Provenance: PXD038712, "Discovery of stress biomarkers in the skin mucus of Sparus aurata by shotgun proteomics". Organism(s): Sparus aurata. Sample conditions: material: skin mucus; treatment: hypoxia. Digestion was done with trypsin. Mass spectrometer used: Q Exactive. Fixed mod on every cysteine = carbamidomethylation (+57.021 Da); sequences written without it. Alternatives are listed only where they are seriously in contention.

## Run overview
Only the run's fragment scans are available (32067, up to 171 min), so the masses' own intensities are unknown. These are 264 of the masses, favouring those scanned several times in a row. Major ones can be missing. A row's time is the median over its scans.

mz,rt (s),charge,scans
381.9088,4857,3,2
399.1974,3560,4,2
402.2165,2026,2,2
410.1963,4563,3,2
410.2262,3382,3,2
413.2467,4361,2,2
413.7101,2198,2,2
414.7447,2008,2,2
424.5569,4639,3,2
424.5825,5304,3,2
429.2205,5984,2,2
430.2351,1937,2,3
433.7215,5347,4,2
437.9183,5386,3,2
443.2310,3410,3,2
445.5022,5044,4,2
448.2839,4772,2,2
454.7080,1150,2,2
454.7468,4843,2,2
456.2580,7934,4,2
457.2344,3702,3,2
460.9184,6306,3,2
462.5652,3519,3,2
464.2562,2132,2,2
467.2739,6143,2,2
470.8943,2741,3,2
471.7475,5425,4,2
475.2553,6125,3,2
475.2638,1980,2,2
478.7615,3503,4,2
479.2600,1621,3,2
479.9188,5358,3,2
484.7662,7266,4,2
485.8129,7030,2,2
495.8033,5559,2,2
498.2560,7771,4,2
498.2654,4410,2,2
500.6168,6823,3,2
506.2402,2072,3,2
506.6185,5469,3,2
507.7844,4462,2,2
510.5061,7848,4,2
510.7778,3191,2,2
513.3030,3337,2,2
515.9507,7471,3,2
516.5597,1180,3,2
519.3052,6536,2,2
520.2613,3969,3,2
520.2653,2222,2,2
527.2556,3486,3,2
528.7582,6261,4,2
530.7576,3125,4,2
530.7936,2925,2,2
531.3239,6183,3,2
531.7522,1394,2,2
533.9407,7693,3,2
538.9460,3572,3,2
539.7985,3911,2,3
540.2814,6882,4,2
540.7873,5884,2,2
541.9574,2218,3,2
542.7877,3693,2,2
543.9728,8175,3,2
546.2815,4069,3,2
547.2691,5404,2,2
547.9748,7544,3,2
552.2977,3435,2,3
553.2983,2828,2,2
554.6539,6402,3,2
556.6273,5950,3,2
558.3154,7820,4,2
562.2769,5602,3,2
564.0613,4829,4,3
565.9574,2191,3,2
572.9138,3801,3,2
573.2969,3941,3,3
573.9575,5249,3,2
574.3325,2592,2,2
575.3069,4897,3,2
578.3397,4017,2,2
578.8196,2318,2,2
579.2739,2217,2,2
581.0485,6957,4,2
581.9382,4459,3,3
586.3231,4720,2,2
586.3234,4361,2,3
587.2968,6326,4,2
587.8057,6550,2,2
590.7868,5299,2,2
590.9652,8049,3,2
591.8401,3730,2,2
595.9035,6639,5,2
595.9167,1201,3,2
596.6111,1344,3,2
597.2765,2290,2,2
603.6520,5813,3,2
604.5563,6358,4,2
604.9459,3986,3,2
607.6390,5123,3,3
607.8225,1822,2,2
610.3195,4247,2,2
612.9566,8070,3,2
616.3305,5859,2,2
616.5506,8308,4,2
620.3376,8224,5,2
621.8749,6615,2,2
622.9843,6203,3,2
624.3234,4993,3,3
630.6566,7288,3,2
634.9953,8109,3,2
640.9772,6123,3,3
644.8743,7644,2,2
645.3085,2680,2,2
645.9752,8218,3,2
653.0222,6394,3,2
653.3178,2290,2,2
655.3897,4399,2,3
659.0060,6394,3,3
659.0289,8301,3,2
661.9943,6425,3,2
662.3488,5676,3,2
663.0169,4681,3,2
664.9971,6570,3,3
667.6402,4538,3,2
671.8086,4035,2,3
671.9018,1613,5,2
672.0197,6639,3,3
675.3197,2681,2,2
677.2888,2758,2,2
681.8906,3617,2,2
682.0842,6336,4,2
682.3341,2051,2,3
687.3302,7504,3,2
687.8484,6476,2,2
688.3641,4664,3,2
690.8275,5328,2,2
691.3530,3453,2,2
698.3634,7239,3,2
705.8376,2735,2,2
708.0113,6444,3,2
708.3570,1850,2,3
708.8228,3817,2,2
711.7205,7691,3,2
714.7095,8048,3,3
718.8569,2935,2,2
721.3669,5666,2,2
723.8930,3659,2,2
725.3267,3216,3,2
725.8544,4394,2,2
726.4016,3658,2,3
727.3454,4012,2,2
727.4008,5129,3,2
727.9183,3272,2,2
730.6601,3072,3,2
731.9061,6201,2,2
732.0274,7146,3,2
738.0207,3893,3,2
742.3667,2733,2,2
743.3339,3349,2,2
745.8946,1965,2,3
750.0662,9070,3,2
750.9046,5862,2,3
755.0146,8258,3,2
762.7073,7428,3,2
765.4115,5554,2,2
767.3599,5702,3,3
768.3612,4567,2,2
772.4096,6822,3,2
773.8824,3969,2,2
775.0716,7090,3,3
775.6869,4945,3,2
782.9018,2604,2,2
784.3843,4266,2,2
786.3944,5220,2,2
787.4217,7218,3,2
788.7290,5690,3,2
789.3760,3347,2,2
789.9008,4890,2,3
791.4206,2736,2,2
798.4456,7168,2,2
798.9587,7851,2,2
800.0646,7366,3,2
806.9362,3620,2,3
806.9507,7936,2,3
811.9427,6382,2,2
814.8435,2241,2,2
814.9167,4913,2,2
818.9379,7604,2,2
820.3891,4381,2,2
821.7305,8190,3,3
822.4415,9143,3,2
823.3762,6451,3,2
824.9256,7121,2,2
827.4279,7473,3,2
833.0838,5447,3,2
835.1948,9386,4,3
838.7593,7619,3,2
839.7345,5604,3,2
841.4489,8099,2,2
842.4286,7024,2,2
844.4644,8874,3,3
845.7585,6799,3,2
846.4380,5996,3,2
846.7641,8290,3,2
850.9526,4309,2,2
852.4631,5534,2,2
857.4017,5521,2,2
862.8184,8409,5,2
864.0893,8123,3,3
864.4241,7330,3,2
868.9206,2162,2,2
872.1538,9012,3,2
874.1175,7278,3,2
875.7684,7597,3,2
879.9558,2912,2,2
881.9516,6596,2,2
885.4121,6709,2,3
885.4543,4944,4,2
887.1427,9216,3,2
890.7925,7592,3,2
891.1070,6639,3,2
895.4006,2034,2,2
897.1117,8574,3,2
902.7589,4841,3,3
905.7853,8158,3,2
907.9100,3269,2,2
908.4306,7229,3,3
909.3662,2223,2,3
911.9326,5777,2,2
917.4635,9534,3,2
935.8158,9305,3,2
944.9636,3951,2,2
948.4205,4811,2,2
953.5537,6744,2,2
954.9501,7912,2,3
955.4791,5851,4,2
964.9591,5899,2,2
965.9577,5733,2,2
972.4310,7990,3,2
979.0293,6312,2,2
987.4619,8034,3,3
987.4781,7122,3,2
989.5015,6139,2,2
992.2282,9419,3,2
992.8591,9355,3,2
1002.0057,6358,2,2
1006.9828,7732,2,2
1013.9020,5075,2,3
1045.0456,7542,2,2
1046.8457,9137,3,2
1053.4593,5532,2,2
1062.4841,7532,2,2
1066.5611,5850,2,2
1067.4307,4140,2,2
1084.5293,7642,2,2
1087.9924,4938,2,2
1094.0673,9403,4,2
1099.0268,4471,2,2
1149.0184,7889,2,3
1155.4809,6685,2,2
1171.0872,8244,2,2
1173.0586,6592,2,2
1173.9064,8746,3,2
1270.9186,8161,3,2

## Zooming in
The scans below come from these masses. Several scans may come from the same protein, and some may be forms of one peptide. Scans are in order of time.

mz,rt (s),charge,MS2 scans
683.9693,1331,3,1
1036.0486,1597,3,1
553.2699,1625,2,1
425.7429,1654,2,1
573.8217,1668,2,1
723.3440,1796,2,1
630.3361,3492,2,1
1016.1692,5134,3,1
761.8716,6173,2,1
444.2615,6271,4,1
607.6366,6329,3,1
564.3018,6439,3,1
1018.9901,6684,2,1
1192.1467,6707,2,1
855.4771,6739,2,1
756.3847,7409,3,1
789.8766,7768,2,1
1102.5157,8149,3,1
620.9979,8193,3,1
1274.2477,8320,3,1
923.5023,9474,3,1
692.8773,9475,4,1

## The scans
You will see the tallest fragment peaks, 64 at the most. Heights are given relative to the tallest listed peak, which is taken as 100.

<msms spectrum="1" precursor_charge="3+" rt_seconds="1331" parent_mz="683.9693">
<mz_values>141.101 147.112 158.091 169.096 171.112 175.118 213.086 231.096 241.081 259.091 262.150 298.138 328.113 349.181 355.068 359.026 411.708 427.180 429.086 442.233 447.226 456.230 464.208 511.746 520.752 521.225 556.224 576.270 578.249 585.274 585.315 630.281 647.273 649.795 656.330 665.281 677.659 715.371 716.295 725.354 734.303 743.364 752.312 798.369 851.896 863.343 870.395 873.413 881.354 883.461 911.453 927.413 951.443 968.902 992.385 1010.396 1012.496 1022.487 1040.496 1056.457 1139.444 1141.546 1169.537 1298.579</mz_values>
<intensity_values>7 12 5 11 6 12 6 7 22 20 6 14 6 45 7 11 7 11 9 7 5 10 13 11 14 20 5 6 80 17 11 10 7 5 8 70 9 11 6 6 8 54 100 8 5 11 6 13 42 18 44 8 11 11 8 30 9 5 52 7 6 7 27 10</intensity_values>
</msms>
First choice: LGTGREEPAEEESSGGDSSR
Reliability: 0.99
Other possibilities: n/a
Labelled peaks:
141.101	int(PA-CO)
158.091	y1-NH3
169.096	int(PA)
171.112	b2
175.118	y1
231.096	int(EE-CO)
241.081	int(EE-H2O)
259.091	int(EE)
262.150	y2
298.138	int(EPA)
349.181	y3
411.708	b8-H2O++
427.180	int(EEPA)
447.226	b9-H2O++
456.230	b9++
464.208	y4
511.746	b10-H2O++
520.752	b10++
521.225	y5
556.224	int(PAEEE)
576.270	b11-H2O++
578.249	y6
585.274	b11++
647.273	y7-H2O
649.795	b12++
665.281	y7
715.371	a7
725.354	b7-H2O
734.303	y8-H2O
743.364	b7
752.312	y8
863.343	y9-H2O
881.354	y9
883.461	a9
911.453	b9
968.902	y19++
992.385	y10-H2O
1010.396	y10
1012.496	a10
1022.487	b10-H2O
1040.496	b10
1139.444	y11
1141.546	a11
1169.537	b11
1298.579	b12

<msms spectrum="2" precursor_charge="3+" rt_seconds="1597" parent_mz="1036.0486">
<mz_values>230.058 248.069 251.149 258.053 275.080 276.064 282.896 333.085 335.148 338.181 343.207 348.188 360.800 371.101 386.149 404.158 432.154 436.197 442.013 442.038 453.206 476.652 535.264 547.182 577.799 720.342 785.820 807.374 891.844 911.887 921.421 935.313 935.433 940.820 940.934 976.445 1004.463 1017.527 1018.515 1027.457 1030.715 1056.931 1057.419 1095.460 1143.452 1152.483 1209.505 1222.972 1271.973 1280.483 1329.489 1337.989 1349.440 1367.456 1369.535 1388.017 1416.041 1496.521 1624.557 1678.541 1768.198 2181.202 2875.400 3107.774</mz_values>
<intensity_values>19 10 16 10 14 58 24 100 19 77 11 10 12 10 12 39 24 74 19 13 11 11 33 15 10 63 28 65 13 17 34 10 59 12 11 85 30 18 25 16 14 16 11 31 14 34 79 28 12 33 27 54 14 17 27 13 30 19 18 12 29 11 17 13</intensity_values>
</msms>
First choice: CDGVDDCGDRTDEQNCGGCQSGQVTCR
Reliability: 0.99
Other possibilities: n/a
Labelled peaks:
248.069	a2
258.053	b2-H2O
275.080	int(NC)
276.064	b2
333.085	b3
335.148	y2
404.158	a4
432.154	b4
436.197	y3
535.264	y4
547.182	b5
720.342	y6
807.374	y7
935.433	y8
1056.931	y18++
1095.460	y9
1152.483	y10
1209.505	y11
1222.972	y21++
1271.973	y22-NH3++
1280.483	y22++
1329.489	y23-NH3++
1337.989	y23++
1349.440	b12-NH3
1369.535	y12
1416.041	y25++

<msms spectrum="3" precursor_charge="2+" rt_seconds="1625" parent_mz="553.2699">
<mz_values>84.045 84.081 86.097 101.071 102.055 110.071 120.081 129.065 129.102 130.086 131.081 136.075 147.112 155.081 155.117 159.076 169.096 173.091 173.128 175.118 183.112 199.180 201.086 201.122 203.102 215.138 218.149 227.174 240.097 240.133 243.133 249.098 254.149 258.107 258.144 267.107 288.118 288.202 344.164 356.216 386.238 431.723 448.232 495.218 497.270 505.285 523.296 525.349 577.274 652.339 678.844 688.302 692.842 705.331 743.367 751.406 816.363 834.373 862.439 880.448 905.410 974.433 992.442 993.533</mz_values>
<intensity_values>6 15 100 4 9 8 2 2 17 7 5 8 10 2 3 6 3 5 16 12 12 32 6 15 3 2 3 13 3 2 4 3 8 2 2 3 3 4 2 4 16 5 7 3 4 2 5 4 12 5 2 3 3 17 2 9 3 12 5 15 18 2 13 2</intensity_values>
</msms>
First choice: LSAEQECIR
Reliability: 0.99
Other possibilities: n/a
Labelled peaks:
84.045	E-H2O immonium
86.097	L/I immonium
101.071	Q immonium
102.055	E immonium
131.081	int(SA-CO)
159.076	int(SA)
173.091	int(AE-CO)
173.128	a2
175.118	y1
183.112	b2-H2O
201.086	int(AE)
201.122	b2
240.097	int(EQ-H2O)
254.149	b3-H2O
258.107	int(EQ)
288.118	int(SAE)
288.202	y2
344.164	y5-H2O++
448.232	y3
577.274	y4
688.302	y5-NH3
705.331	y5
816.363	y6-H2O
834.373	y6
905.410	y7
974.433	y8-H2O
992.442	y8
Another precursor seems to contribute: LLEVEHPAAK (2+), giving y1 147.112, y2 218.149, b2 227.174, b3 356.216, y4 386.238, y5 523.296, y6 652.339, y7 751.406, y8 880.448, y9 993.533

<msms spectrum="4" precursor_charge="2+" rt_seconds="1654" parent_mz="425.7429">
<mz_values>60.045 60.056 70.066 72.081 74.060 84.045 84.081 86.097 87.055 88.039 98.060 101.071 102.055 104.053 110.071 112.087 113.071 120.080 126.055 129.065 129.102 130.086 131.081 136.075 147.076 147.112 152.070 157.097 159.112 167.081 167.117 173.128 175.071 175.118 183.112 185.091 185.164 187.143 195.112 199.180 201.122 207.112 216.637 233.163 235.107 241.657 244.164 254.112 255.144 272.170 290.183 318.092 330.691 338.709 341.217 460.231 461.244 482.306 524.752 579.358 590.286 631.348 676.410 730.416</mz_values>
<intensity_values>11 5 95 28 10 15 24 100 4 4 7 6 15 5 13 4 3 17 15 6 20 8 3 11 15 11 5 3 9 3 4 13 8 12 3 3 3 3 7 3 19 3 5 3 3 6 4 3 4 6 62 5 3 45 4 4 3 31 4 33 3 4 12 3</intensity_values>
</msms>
First choice: SSPPPLPR
Reliability: 0.99
Other possibilities: n/a
Labelled peaks:
60.045	a1
70.066	P immonium
86.097	L/I immonium
112.087	R-NH3 immonium
147.076	a2
157.097	int(SP-CO)
167.081	int(SP-H2O)
167.117	int(PP-CO)
175.071	b2
175.118	y1
185.091	int(SP)
195.112	int(PP)
241.657	y4++
254.112	b3-H2O
255.144	y2-NH3
272.170	y2
290.183	y5++
338.709	y6++
482.306	y4
579.358	y5
676.410	y6

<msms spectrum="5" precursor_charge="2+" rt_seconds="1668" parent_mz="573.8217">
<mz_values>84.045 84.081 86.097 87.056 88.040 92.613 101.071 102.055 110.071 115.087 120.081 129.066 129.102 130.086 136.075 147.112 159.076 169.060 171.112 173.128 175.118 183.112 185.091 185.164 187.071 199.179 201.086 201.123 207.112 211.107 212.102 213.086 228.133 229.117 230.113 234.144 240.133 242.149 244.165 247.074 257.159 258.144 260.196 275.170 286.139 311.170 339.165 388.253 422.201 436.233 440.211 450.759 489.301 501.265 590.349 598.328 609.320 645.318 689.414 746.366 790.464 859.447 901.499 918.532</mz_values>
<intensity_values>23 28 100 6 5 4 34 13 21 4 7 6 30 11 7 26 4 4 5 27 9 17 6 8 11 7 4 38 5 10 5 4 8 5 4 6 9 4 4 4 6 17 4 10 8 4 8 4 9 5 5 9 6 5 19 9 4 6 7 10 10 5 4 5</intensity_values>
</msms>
First choice: EVQTVTTIQK
Reliability: 0.99
Other possibilities: n/a
Labelled peaks:
84.045	E-H2O immonium
84.081	K-NH3 immonium
86.097	L/I immonium
101.071	Q immonium
102.055	a1
129.102	y1-H2O
130.086	y1-NH3
147.112	y1
201.123	a2
211.107	b2-H2O
212.102	int(QT-H2O)
228.133	int(VQ)
229.117	b2
230.113	int(QT)
242.149	int(IQ)
257.159	y2-H2O
258.144	y2-NH3
275.170	y2
339.165	b3-H2O
388.253	y3
440.211	b4-H2O
450.759	y8-H2O++
489.301	y4
590.349	y5
689.414	y6
790.464	y7
901.499	y8-NH3

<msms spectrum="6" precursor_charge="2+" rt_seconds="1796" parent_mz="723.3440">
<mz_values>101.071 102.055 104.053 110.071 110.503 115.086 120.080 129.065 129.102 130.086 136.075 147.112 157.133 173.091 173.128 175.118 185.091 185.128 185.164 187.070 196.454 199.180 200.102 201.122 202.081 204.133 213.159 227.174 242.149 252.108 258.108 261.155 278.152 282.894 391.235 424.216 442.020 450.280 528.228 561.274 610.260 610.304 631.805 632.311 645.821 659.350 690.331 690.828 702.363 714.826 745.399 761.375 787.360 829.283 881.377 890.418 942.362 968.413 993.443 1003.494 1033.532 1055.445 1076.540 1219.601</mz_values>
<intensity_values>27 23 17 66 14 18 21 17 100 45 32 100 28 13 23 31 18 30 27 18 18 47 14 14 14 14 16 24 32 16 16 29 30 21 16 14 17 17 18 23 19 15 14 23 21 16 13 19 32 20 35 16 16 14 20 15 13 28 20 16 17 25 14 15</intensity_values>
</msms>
First choice: IINHSTCNDLMK
Reliability: 0.99
Other possibilities: n/a
Labelled peaks:
104.053	M immonium
110.071	H immonium
129.102	y1-H2O
130.086	y1-NH3
147.112	y1
199.180	a2
227.174	b2
278.152	y2
391.235	y3
528.228	b9++
610.260	y10++
714.826	precursor-NH3++
881.377	y7
968.413	y8
1055.445	b9

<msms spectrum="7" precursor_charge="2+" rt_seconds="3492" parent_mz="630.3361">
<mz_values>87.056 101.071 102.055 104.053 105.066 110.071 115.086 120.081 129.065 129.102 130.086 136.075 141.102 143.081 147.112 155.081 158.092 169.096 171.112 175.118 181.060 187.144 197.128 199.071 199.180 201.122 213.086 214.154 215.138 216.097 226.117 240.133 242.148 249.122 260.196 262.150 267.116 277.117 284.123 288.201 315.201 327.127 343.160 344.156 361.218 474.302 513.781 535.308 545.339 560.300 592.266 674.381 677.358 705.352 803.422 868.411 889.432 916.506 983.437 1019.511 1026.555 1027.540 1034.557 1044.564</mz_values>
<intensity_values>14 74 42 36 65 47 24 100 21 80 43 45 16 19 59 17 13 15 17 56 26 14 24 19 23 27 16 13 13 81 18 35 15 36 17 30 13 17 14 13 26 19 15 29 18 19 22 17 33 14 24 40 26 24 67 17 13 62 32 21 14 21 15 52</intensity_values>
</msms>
First choice: SQQLEEALVSR
Reliability: 0.99
Other possibilities: n/a
Labelled peaks:
101.071	Q immonium
102.055	E immonium
158.092	y1-NH3
175.118	y1
199.071	b2-NH3
216.097	b2
262.150	y2
327.127	b3-NH3
344.156	b3
361.218	y3
474.302	y4
513.781	y9-H2O++
545.339	y5
674.381	y6
803.422	y7
916.506	y8
1026.555	y9-H2O
1027.540	y9-NH3
1044.564	y9

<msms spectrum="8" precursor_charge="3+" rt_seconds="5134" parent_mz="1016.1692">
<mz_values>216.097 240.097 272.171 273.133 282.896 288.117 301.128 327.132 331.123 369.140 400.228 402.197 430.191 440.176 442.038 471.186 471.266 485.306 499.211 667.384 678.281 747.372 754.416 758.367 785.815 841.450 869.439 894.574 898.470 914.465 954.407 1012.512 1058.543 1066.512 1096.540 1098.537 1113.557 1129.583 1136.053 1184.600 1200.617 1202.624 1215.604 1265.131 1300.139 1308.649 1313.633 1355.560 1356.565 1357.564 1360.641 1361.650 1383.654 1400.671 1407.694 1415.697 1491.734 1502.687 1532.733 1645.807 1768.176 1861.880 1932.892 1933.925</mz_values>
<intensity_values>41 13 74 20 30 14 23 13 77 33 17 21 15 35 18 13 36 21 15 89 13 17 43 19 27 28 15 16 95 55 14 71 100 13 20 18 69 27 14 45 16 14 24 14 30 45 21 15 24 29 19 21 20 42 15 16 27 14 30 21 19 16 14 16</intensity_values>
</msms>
First choice: SQDVSVAARPSPSSYLSEATNGSSPVAQPR picked at isotope +1
Reliability: 0.99
Other possibilities: n/a
Labelled peaks:
216.097	b2
272.171	y2
288.117	int(SEA)
331.123	b3
400.228	y3
402.197	a4
430.191	b4
471.266	y4
499.211	b5-H2O
667.384	y6
754.416	y7
758.367	b8
841.450	y8
898.470	y9
914.465	b9
1012.512	y10
1066.512	y21++
1096.540	y11-NH3
1113.557	y11
1136.053	y22-NH3++
1184.600	y12
1215.604	y24++
1265.131	y25++
1300.139	y26-NH3++
1308.649	y26++
1313.633	y13
1383.654	y14-NH3
1400.671	y14
1415.697	y28++
1532.733	b15
1645.807	b16
1861.880	b18

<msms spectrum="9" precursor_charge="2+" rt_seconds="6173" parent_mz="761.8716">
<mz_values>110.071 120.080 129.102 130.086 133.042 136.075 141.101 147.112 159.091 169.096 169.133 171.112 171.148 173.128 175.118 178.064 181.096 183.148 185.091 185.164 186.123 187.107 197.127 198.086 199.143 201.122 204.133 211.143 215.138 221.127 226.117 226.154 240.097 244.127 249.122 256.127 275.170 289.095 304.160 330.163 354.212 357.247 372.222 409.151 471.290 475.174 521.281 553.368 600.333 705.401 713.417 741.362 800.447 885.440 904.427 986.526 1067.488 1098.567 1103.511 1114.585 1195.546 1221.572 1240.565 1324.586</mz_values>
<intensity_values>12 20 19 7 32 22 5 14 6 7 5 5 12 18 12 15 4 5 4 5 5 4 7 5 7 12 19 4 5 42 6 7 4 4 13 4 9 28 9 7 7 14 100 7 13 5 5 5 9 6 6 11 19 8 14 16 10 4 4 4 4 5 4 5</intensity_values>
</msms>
First choice: TFCQWSIEVPAGK
Reliability: 0.99
Other possibilities: n/a
Labelled peaks:
120.080	F immonium
129.102	y1-H2O
130.086	y1-NH3
133.042	C(cam) immonium
141.101	int(PA-CO)
147.112	y1
159.091	W immonium
169.096	int(PA)
169.133	int(VP-CO)
173.128	int(SI-CO)
186.123	y2-H2O
187.107	y2-NH3
197.127	int(VP)
201.122	int(SI)
204.133	y2
221.127	a2
226.117	int(PAG)
249.122	b2
275.170	y3
289.095	int(CQ)
330.163	int(SIE)
354.212	y4-H2O
372.222	y4
409.151	b3
471.290	y5
475.174	int(CQW)
600.333	y6
713.417	y7
800.447	y8
986.526	y9
1114.585	y10

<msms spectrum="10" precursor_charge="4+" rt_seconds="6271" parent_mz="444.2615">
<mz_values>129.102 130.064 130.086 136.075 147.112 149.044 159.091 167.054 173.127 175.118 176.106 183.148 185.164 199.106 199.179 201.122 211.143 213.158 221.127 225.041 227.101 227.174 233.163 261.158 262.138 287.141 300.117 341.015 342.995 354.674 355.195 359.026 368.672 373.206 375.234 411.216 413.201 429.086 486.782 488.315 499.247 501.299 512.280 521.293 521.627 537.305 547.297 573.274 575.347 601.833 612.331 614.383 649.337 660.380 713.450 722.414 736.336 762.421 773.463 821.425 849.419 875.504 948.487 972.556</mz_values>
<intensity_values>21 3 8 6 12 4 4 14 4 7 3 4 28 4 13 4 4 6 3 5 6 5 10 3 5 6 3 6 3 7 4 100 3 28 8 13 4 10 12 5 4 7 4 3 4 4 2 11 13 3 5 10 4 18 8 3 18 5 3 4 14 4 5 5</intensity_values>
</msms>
First choice: IVPFRGDYLVLKPEK
Reliability: 0.99
Other possibilities: n/a
Labelled peaks:
129.102	y1-H2O
130.086	y1-NH3
136.075	Y immonium
147.112	y1
185.164	a2
213.158	b2
355.195	y3-H2O
373.206	y3
501.299	y4
521.293	y13+++
521.627	y13+++ M+1
573.274	int(PFRGD)
614.383	y5
713.450	y6
736.336	int(PFRGDY)
948.487	b8

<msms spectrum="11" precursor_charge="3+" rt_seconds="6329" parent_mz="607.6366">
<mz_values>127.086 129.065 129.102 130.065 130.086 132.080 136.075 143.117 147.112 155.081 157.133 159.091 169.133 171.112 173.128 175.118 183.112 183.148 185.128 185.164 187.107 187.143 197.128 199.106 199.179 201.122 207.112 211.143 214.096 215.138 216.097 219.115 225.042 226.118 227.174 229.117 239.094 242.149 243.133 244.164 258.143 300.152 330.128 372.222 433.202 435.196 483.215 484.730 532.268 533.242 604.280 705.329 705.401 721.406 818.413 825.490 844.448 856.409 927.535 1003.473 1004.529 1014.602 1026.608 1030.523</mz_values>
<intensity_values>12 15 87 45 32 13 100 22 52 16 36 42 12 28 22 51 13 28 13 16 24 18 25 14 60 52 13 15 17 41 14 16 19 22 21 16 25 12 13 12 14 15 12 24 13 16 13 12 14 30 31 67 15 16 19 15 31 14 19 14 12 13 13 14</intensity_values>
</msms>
First choice: NKDELQAGFITAGWDR
Reliability: 0.90
Other possibilities: n/a
Labelled peaks:
159.091	W immonium
175.118	y1
226.118	b2-NH3
533.242	y4
604.280	y5
705.329	y6
818.413	y7
856.409	b8
1003.473	b9

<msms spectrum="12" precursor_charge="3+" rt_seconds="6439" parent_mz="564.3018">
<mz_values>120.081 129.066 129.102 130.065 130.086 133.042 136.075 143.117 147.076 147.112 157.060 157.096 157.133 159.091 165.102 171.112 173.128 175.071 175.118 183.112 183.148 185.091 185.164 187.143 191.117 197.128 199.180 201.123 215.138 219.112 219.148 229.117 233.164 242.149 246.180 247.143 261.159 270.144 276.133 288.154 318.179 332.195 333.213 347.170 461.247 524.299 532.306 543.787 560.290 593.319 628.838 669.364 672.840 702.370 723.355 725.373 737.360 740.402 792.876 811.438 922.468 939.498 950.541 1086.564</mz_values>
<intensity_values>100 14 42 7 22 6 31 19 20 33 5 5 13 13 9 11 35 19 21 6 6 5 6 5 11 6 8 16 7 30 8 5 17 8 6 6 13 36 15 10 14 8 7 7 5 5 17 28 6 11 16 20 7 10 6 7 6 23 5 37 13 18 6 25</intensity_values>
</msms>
First choice: SSLFAVFQAAHAQSVK
Reliability: 0.99
Other possibilities: n/a
Labelled peaks:
120.081	F immonium
129.102	y1-H2O
130.086	y1-NH3
143.117	int(AV-CO)
147.076	a2
147.112	y1
157.060	b2-H2O
171.112	int(AV)
173.128	int(SL-CO)
175.071	b2
183.112	int(SL-H2O)
191.117	int(FA-CO)
201.123	int(SL)
219.112	int(FA)
219.148	int(VF-CO)
233.164	int(LF-CO)
246.180	y2
247.143	int(VF)
261.159	int(LF)
270.144	b3-H2O
276.133	int(FQ)
288.154	b3
318.179	int(FAV)
332.195	int(LFA)
333.213	y3
347.170	int(FQA)
461.247	y9-H2O++
532.306	y5
543.787	y10++
593.319	y11++
628.838	y12++
669.364	y6
702.370	y13++
723.355	b14++
740.402	y7
811.438	y8
922.468	y9-NH3
939.498	y9
1086.564	y10

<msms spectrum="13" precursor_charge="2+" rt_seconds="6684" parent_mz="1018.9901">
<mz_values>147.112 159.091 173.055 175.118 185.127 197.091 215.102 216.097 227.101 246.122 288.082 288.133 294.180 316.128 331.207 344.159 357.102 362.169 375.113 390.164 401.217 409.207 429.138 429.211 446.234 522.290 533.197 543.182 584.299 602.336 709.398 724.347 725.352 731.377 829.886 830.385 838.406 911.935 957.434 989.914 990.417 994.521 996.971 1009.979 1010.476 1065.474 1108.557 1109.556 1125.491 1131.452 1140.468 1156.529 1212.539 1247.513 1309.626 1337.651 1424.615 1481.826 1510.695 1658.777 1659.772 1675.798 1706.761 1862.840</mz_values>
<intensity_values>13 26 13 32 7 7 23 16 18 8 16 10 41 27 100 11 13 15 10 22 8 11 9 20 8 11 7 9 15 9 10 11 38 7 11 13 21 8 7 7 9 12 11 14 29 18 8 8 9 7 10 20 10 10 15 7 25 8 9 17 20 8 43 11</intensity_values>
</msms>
First choice: (+42.01)-ATFPEYIAQNEERDGVR
Reliability: 0.99
Other possibilities: n/a
Labelled peaks:
173.055	int(DG)
175.118	y1
185.127	int(IA)
197.091	b2-H2O
215.102	b2
227.101	int(PE)
331.207	y3
344.159	b3-H2O
362.169	b3
390.164	int(PEY)
429.211	y4-NH3
446.234	y4
602.336	y5
725.352	y12++
731.377	y6
829.886	y14-NH3++
830.385	y14-NH3++ M+1
838.406	y14++
911.935	y15++
957.434	y8-NH3
1009.979	precursor-H2O++
1010.476	precursor-NH3++
1156.529	y10-NH3
1658.777	y14-NH3
1659.772	y14-NH3 M+1
1675.798	y14
1706.761	b14
1862.840	b16

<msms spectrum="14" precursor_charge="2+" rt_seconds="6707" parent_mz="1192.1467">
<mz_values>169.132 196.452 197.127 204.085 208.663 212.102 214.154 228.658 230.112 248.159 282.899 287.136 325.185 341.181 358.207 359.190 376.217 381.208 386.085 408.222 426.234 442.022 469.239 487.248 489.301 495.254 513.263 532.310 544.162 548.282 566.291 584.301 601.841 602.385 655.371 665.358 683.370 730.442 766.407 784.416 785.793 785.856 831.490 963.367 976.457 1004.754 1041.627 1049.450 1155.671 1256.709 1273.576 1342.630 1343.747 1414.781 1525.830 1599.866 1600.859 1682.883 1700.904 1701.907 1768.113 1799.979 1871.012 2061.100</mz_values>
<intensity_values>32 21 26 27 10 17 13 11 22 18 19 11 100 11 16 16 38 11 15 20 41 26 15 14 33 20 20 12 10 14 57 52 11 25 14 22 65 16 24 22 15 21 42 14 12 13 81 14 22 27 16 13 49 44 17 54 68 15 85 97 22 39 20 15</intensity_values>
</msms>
First choice: unidentified

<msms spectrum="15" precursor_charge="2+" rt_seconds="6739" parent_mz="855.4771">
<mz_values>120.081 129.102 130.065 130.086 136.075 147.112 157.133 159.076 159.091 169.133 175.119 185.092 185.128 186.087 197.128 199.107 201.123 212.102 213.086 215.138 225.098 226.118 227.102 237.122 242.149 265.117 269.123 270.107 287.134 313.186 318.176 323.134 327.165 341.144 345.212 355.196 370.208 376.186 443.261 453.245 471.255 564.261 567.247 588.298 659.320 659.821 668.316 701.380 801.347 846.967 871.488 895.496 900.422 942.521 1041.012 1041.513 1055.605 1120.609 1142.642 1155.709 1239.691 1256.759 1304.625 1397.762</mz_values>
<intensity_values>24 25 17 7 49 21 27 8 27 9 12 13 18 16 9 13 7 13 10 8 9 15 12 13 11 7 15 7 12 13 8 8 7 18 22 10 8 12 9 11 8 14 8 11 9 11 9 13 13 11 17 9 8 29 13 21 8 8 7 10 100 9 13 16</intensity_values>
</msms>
First choice: ALQGTPSIAGLLNEPTK
Reliability: 0.99
Other possibilities: n/a
Labelled peaks:
129.102	y1-H2O
130.086	y1-NH3
147.112	y1
157.133	a2
185.128	b2
242.149	int(IAG)
269.123	int(QGT-H2O)
287.134	int(QGT)
313.186	b3
323.134	int(NEP-H2O)
341.144	int(NEP)
345.212	y3
370.208	b4
443.261	a5
453.245	b5-H2O
471.255	b5
588.298	y5
701.380	y6
846.967	precursor-NH3++
871.488	y8
942.521	y9
1055.605	y10
1142.642	y11
1239.691	y12
1397.762	y14

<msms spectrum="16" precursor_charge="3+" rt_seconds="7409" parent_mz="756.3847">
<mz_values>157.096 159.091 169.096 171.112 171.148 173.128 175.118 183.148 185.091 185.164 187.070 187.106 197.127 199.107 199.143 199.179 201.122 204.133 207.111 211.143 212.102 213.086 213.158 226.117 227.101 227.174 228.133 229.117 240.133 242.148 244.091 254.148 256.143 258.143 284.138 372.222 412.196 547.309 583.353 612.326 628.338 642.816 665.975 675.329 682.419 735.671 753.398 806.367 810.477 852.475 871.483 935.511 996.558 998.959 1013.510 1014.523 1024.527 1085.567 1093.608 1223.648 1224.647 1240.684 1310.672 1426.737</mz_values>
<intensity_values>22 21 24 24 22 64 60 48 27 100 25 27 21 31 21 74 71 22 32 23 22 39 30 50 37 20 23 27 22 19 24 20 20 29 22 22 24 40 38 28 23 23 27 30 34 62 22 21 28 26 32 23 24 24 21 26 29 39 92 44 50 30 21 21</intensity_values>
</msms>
First choice: IVGGQDAEAGEFPWQVSLHVK
Reliability: 0.90
Other possibilities: n/a
Labelled peaks:
159.091	W immonium
185.164	a2
213.158	b2
412.196	int(PWQ)
547.309	y9++
583.353	y5
612.326	y10-NH3++
682.419	y6
810.477	y7
996.558	y8
1093.608	y9
1223.648	y10-NH3
1224.647	y10-NH3 M+1
1240.684	y10
1426.737	y12

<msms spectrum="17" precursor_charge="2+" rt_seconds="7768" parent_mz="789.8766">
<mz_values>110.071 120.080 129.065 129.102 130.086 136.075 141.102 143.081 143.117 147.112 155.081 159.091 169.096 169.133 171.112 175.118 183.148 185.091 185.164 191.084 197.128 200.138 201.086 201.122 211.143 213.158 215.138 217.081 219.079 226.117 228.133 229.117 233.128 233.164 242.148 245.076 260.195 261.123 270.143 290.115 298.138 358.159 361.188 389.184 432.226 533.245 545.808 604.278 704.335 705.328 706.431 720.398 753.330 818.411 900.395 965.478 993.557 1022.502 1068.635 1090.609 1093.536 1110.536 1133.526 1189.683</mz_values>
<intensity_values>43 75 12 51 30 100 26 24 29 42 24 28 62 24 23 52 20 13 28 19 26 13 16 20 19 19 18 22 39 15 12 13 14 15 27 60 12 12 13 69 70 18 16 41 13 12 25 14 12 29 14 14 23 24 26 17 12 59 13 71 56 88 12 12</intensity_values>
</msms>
Compared with scan 11, the neutral mass is about 242.15 Da lighter. The peaks in common include that scan's y1, y4, y5, y6 and y7.
First choice: DELQAGFITAGWDR
Reliability: 0.90
Other possibilities: n/a
Labelled peaks:
120.080	F immonium
159.091	W immonium
175.118	y1
217.081	a2
245.076	b2
358.159	b3
533.245	y4
604.278	y5
705.328	y6
818.411	y7
965.478	y8
1022.502	y9
1093.536	y10

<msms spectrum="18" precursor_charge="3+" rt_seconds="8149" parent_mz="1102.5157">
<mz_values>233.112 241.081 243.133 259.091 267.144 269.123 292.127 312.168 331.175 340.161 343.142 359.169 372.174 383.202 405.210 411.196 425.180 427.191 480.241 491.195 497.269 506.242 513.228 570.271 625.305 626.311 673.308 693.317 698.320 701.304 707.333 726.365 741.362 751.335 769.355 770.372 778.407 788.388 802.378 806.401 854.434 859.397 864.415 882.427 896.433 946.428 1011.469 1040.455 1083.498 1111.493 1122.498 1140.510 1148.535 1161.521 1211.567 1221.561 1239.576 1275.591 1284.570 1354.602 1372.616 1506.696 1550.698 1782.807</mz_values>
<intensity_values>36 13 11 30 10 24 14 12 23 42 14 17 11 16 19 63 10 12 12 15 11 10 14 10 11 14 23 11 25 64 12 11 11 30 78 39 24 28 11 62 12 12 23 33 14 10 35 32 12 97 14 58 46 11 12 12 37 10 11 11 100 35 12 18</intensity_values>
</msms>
First choice: unknown

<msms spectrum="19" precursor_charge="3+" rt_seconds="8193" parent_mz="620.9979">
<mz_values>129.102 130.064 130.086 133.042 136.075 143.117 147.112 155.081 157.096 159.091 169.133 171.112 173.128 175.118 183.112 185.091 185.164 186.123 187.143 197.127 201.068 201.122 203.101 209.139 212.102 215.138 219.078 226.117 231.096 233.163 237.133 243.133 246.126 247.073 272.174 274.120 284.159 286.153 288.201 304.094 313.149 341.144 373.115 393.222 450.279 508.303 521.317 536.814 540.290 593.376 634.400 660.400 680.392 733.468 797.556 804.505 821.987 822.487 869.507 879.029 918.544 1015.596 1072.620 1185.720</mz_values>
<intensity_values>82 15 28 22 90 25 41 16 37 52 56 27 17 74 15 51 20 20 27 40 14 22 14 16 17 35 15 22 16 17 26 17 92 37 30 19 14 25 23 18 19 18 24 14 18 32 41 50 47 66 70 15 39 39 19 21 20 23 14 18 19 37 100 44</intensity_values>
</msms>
First choice: MDGSVWLGPNAVLAFKR
Reliability: 0.99
Other possibilities: n/a
Labelled peaks:
159.091	W immonium
175.118	y1
219.078	a2
247.073	b2
304.094	b3
373.115	b4-H2O
450.279	y3
508.303	y9++
521.317	y4
536.814	y10++
634.400	y5
733.468	y6
804.505	y7
918.544	y8
1015.596	y9
1072.620	y10

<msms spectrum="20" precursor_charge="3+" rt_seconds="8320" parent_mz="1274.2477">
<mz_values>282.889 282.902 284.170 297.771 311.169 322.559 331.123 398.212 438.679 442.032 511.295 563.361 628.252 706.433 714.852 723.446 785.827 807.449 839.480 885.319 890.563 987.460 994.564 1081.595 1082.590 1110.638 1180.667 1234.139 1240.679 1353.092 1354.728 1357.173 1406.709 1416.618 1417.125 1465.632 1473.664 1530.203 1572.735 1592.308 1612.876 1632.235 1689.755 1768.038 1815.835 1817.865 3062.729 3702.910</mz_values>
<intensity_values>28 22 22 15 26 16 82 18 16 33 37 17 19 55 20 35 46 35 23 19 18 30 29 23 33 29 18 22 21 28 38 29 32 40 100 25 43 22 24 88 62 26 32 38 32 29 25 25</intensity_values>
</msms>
First choice: none found

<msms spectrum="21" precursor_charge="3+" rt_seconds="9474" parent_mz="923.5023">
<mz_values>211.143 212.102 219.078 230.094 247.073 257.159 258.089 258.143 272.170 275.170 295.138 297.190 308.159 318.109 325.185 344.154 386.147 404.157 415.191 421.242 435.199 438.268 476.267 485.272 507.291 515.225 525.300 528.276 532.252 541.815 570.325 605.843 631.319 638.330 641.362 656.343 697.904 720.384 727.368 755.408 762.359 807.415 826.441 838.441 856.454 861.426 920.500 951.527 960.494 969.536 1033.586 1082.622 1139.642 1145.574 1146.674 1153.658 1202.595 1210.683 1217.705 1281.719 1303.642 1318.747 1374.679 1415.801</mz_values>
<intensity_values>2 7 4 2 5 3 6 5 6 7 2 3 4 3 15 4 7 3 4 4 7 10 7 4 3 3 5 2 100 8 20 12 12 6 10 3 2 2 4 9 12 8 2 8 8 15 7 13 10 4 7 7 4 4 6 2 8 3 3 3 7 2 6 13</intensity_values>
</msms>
First choice: NPLLSMVTLLGAAIATGNAVVMVPCQK
Reliability: 0.99
Other possibilities: n/a
Labelled peaks:
211.143	int(PL)
212.102	b2
219.078	int(SM)
230.094	int(PC-CO)
257.159	y2-H2O
258.089	int(PC)
258.143	y2-NH3
275.170	y2
297.190	a3
308.159	b3-NH3
325.185	b3
344.154	int(ATGN)
386.147	int(PCQ)
421.242	b4-NH3
435.199	y3
438.268	b4
507.291	b5-H2O
515.225	y4-NH3
525.300	b5
532.252	y4
631.319	y5
638.330	b6-H2O
641.362	int(PLLSMV)
656.343	b6
755.408	b7
762.359	y6
838.441	b8-H2O
856.454	b8
861.426	y7
951.527	b9-H2O
960.494	y8
969.536	b9
1082.622	b10
1139.642	b11
1145.574	y10
1202.595	y11
1210.683	b12
1281.719	b13
1303.642	y12
1374.679	y13

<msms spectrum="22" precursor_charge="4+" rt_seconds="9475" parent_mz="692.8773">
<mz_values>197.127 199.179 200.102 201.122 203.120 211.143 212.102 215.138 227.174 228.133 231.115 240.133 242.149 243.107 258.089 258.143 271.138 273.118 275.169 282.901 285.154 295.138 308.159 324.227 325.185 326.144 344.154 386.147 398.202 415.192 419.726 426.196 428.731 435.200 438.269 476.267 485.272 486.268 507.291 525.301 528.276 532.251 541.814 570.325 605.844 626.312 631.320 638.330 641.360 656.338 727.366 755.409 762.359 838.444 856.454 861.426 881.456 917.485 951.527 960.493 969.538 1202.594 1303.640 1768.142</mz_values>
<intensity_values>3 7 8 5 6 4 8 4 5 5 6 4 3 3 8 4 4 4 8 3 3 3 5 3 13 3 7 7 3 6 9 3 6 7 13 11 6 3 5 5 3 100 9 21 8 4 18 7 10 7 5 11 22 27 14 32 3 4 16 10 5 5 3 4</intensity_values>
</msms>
Same neutral mass as scan 21, at another charge and at about the same time. Shared peaks include that scan's y3, y4, y5, y6, y7, y8, y11 and y12.
First choice: NPLLSMVTLLGAAIATGNAVVMVPCQK
Reliability: 0.99
Other possibilities: n/a
Labelled peaks:
197.127	int(VP)
199.179	int(LL-CO)
200.102	int(GAA)
201.122	int(LS)
203.120	int(MV-CO)
211.143	int(PL)
212.102	b2
215.138	int(TL)
227.174	int(LL)
231.115	int(MV)
242.149	int(LGA)
243.107	int(GNA)
258.089	int(PC)
258.143	y2-NH3
273.118	int(TGN)
275.169	y2
285.154	int(NAV)
308.159	b3-NH3
324.227	int(PLL)
325.185	b3
344.154	int(ATGN)
386.147	int(PCQ)
435.200	y3
438.269	b4
507.291	b5-H2O
525.301	b5
532.251	y4
631.320	y5
638.330	b6-H2O
656.338	b6
755.409	b7
762.359	y6
838.444	b8-H2O
856.454	b8
861.426	y7
951.527	b9-H2O
960.493	y8
969.538	b9
1202.594	y11
1303.640	y12

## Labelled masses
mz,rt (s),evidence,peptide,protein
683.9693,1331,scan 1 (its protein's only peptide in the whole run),LGTGREEPAEEESSGGDSSR,LATS1 (rests on one peptide)
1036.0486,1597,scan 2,CDGVDDCGDRTDEQNCGGCQSGQVTCR,st14a
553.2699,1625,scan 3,LSAEQECIR,pleca
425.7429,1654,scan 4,SSPPPLPR,aldh16a1
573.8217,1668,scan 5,EVQTVTTIQK,NEMF
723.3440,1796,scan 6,IINHSTCNDLMK,st14a
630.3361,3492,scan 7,SQQLEEALVSR,pleca
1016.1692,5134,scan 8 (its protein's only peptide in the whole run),SQDVSVAARPSPSSYLSEATNGSSPVAQPR picked at isotope +1,VPS37B (rests on one peptide)
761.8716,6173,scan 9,TFCQWSIEVPAGK,st14a
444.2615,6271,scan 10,IVPFRGDYLVLKPEK,L2HGDH
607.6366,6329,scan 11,NKDELQAGFITAGWDR,psmb12
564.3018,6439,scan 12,SSLFAVFQAAHAQSVK,MCM3
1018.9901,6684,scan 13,(+42.01)-ATFPEYIAQNEERDGVR,sec23a
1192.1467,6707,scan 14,not assigned,-
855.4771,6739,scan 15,ALQGTPSIAGLLNEPTK,pleca
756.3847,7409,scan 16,IVGGQDAEAGEFPWQVSLHVK,st14a
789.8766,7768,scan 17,DELQAGFITAGWDR,psmb12
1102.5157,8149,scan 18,not assigned,-
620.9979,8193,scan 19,MDGSVWLGPNAVLAFKR,L2HGDH
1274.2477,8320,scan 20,not assigned,-
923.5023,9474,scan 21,NPLLSMVTLLGAAIATGNAVVMVPCQK,aldh16a1
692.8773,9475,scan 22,NPLLSMVTLLGAAIATGNAVVMVPCQK,aldh16a1

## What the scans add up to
- Scans 2, 6, 9 and 16: 4 peptides of Suppressor of tumorigenicity 14 protein homolog (st14a, A0A671XMG9). These scans cover residues 357-369, 503-529, 610-630 and 764-775 of its 848 residues.
- Scans 3, 7 and 15: 3 peptides of Plectin (pleca, A0A671YRC3). These scans cover residues 1638-1648, 1910-1918 and 3220-3236 of its 4731 residues.
- Scans 4, 21 and 22: 2 peptides of Aldehyde dehydrogenase 16 family, member A1 (aldh16a1, A0A671X9Q7). These scans cover residues 476-483 and 662-688 of its 799 residues.
- Scans 10 and 19: 2 peptides of L-2-hydroxyglutarate dehydrogenase, mitochondrial (L2HGDH, A0A671X3U8). These scans cover residues 287-301 and 328-344 of its 472 residues.
- Scans 11 and 17: 2 peptides of proteasome endopeptidase complex (psmb12, A0A671XE38). These scans cover residues 139-154 of its 249 residues.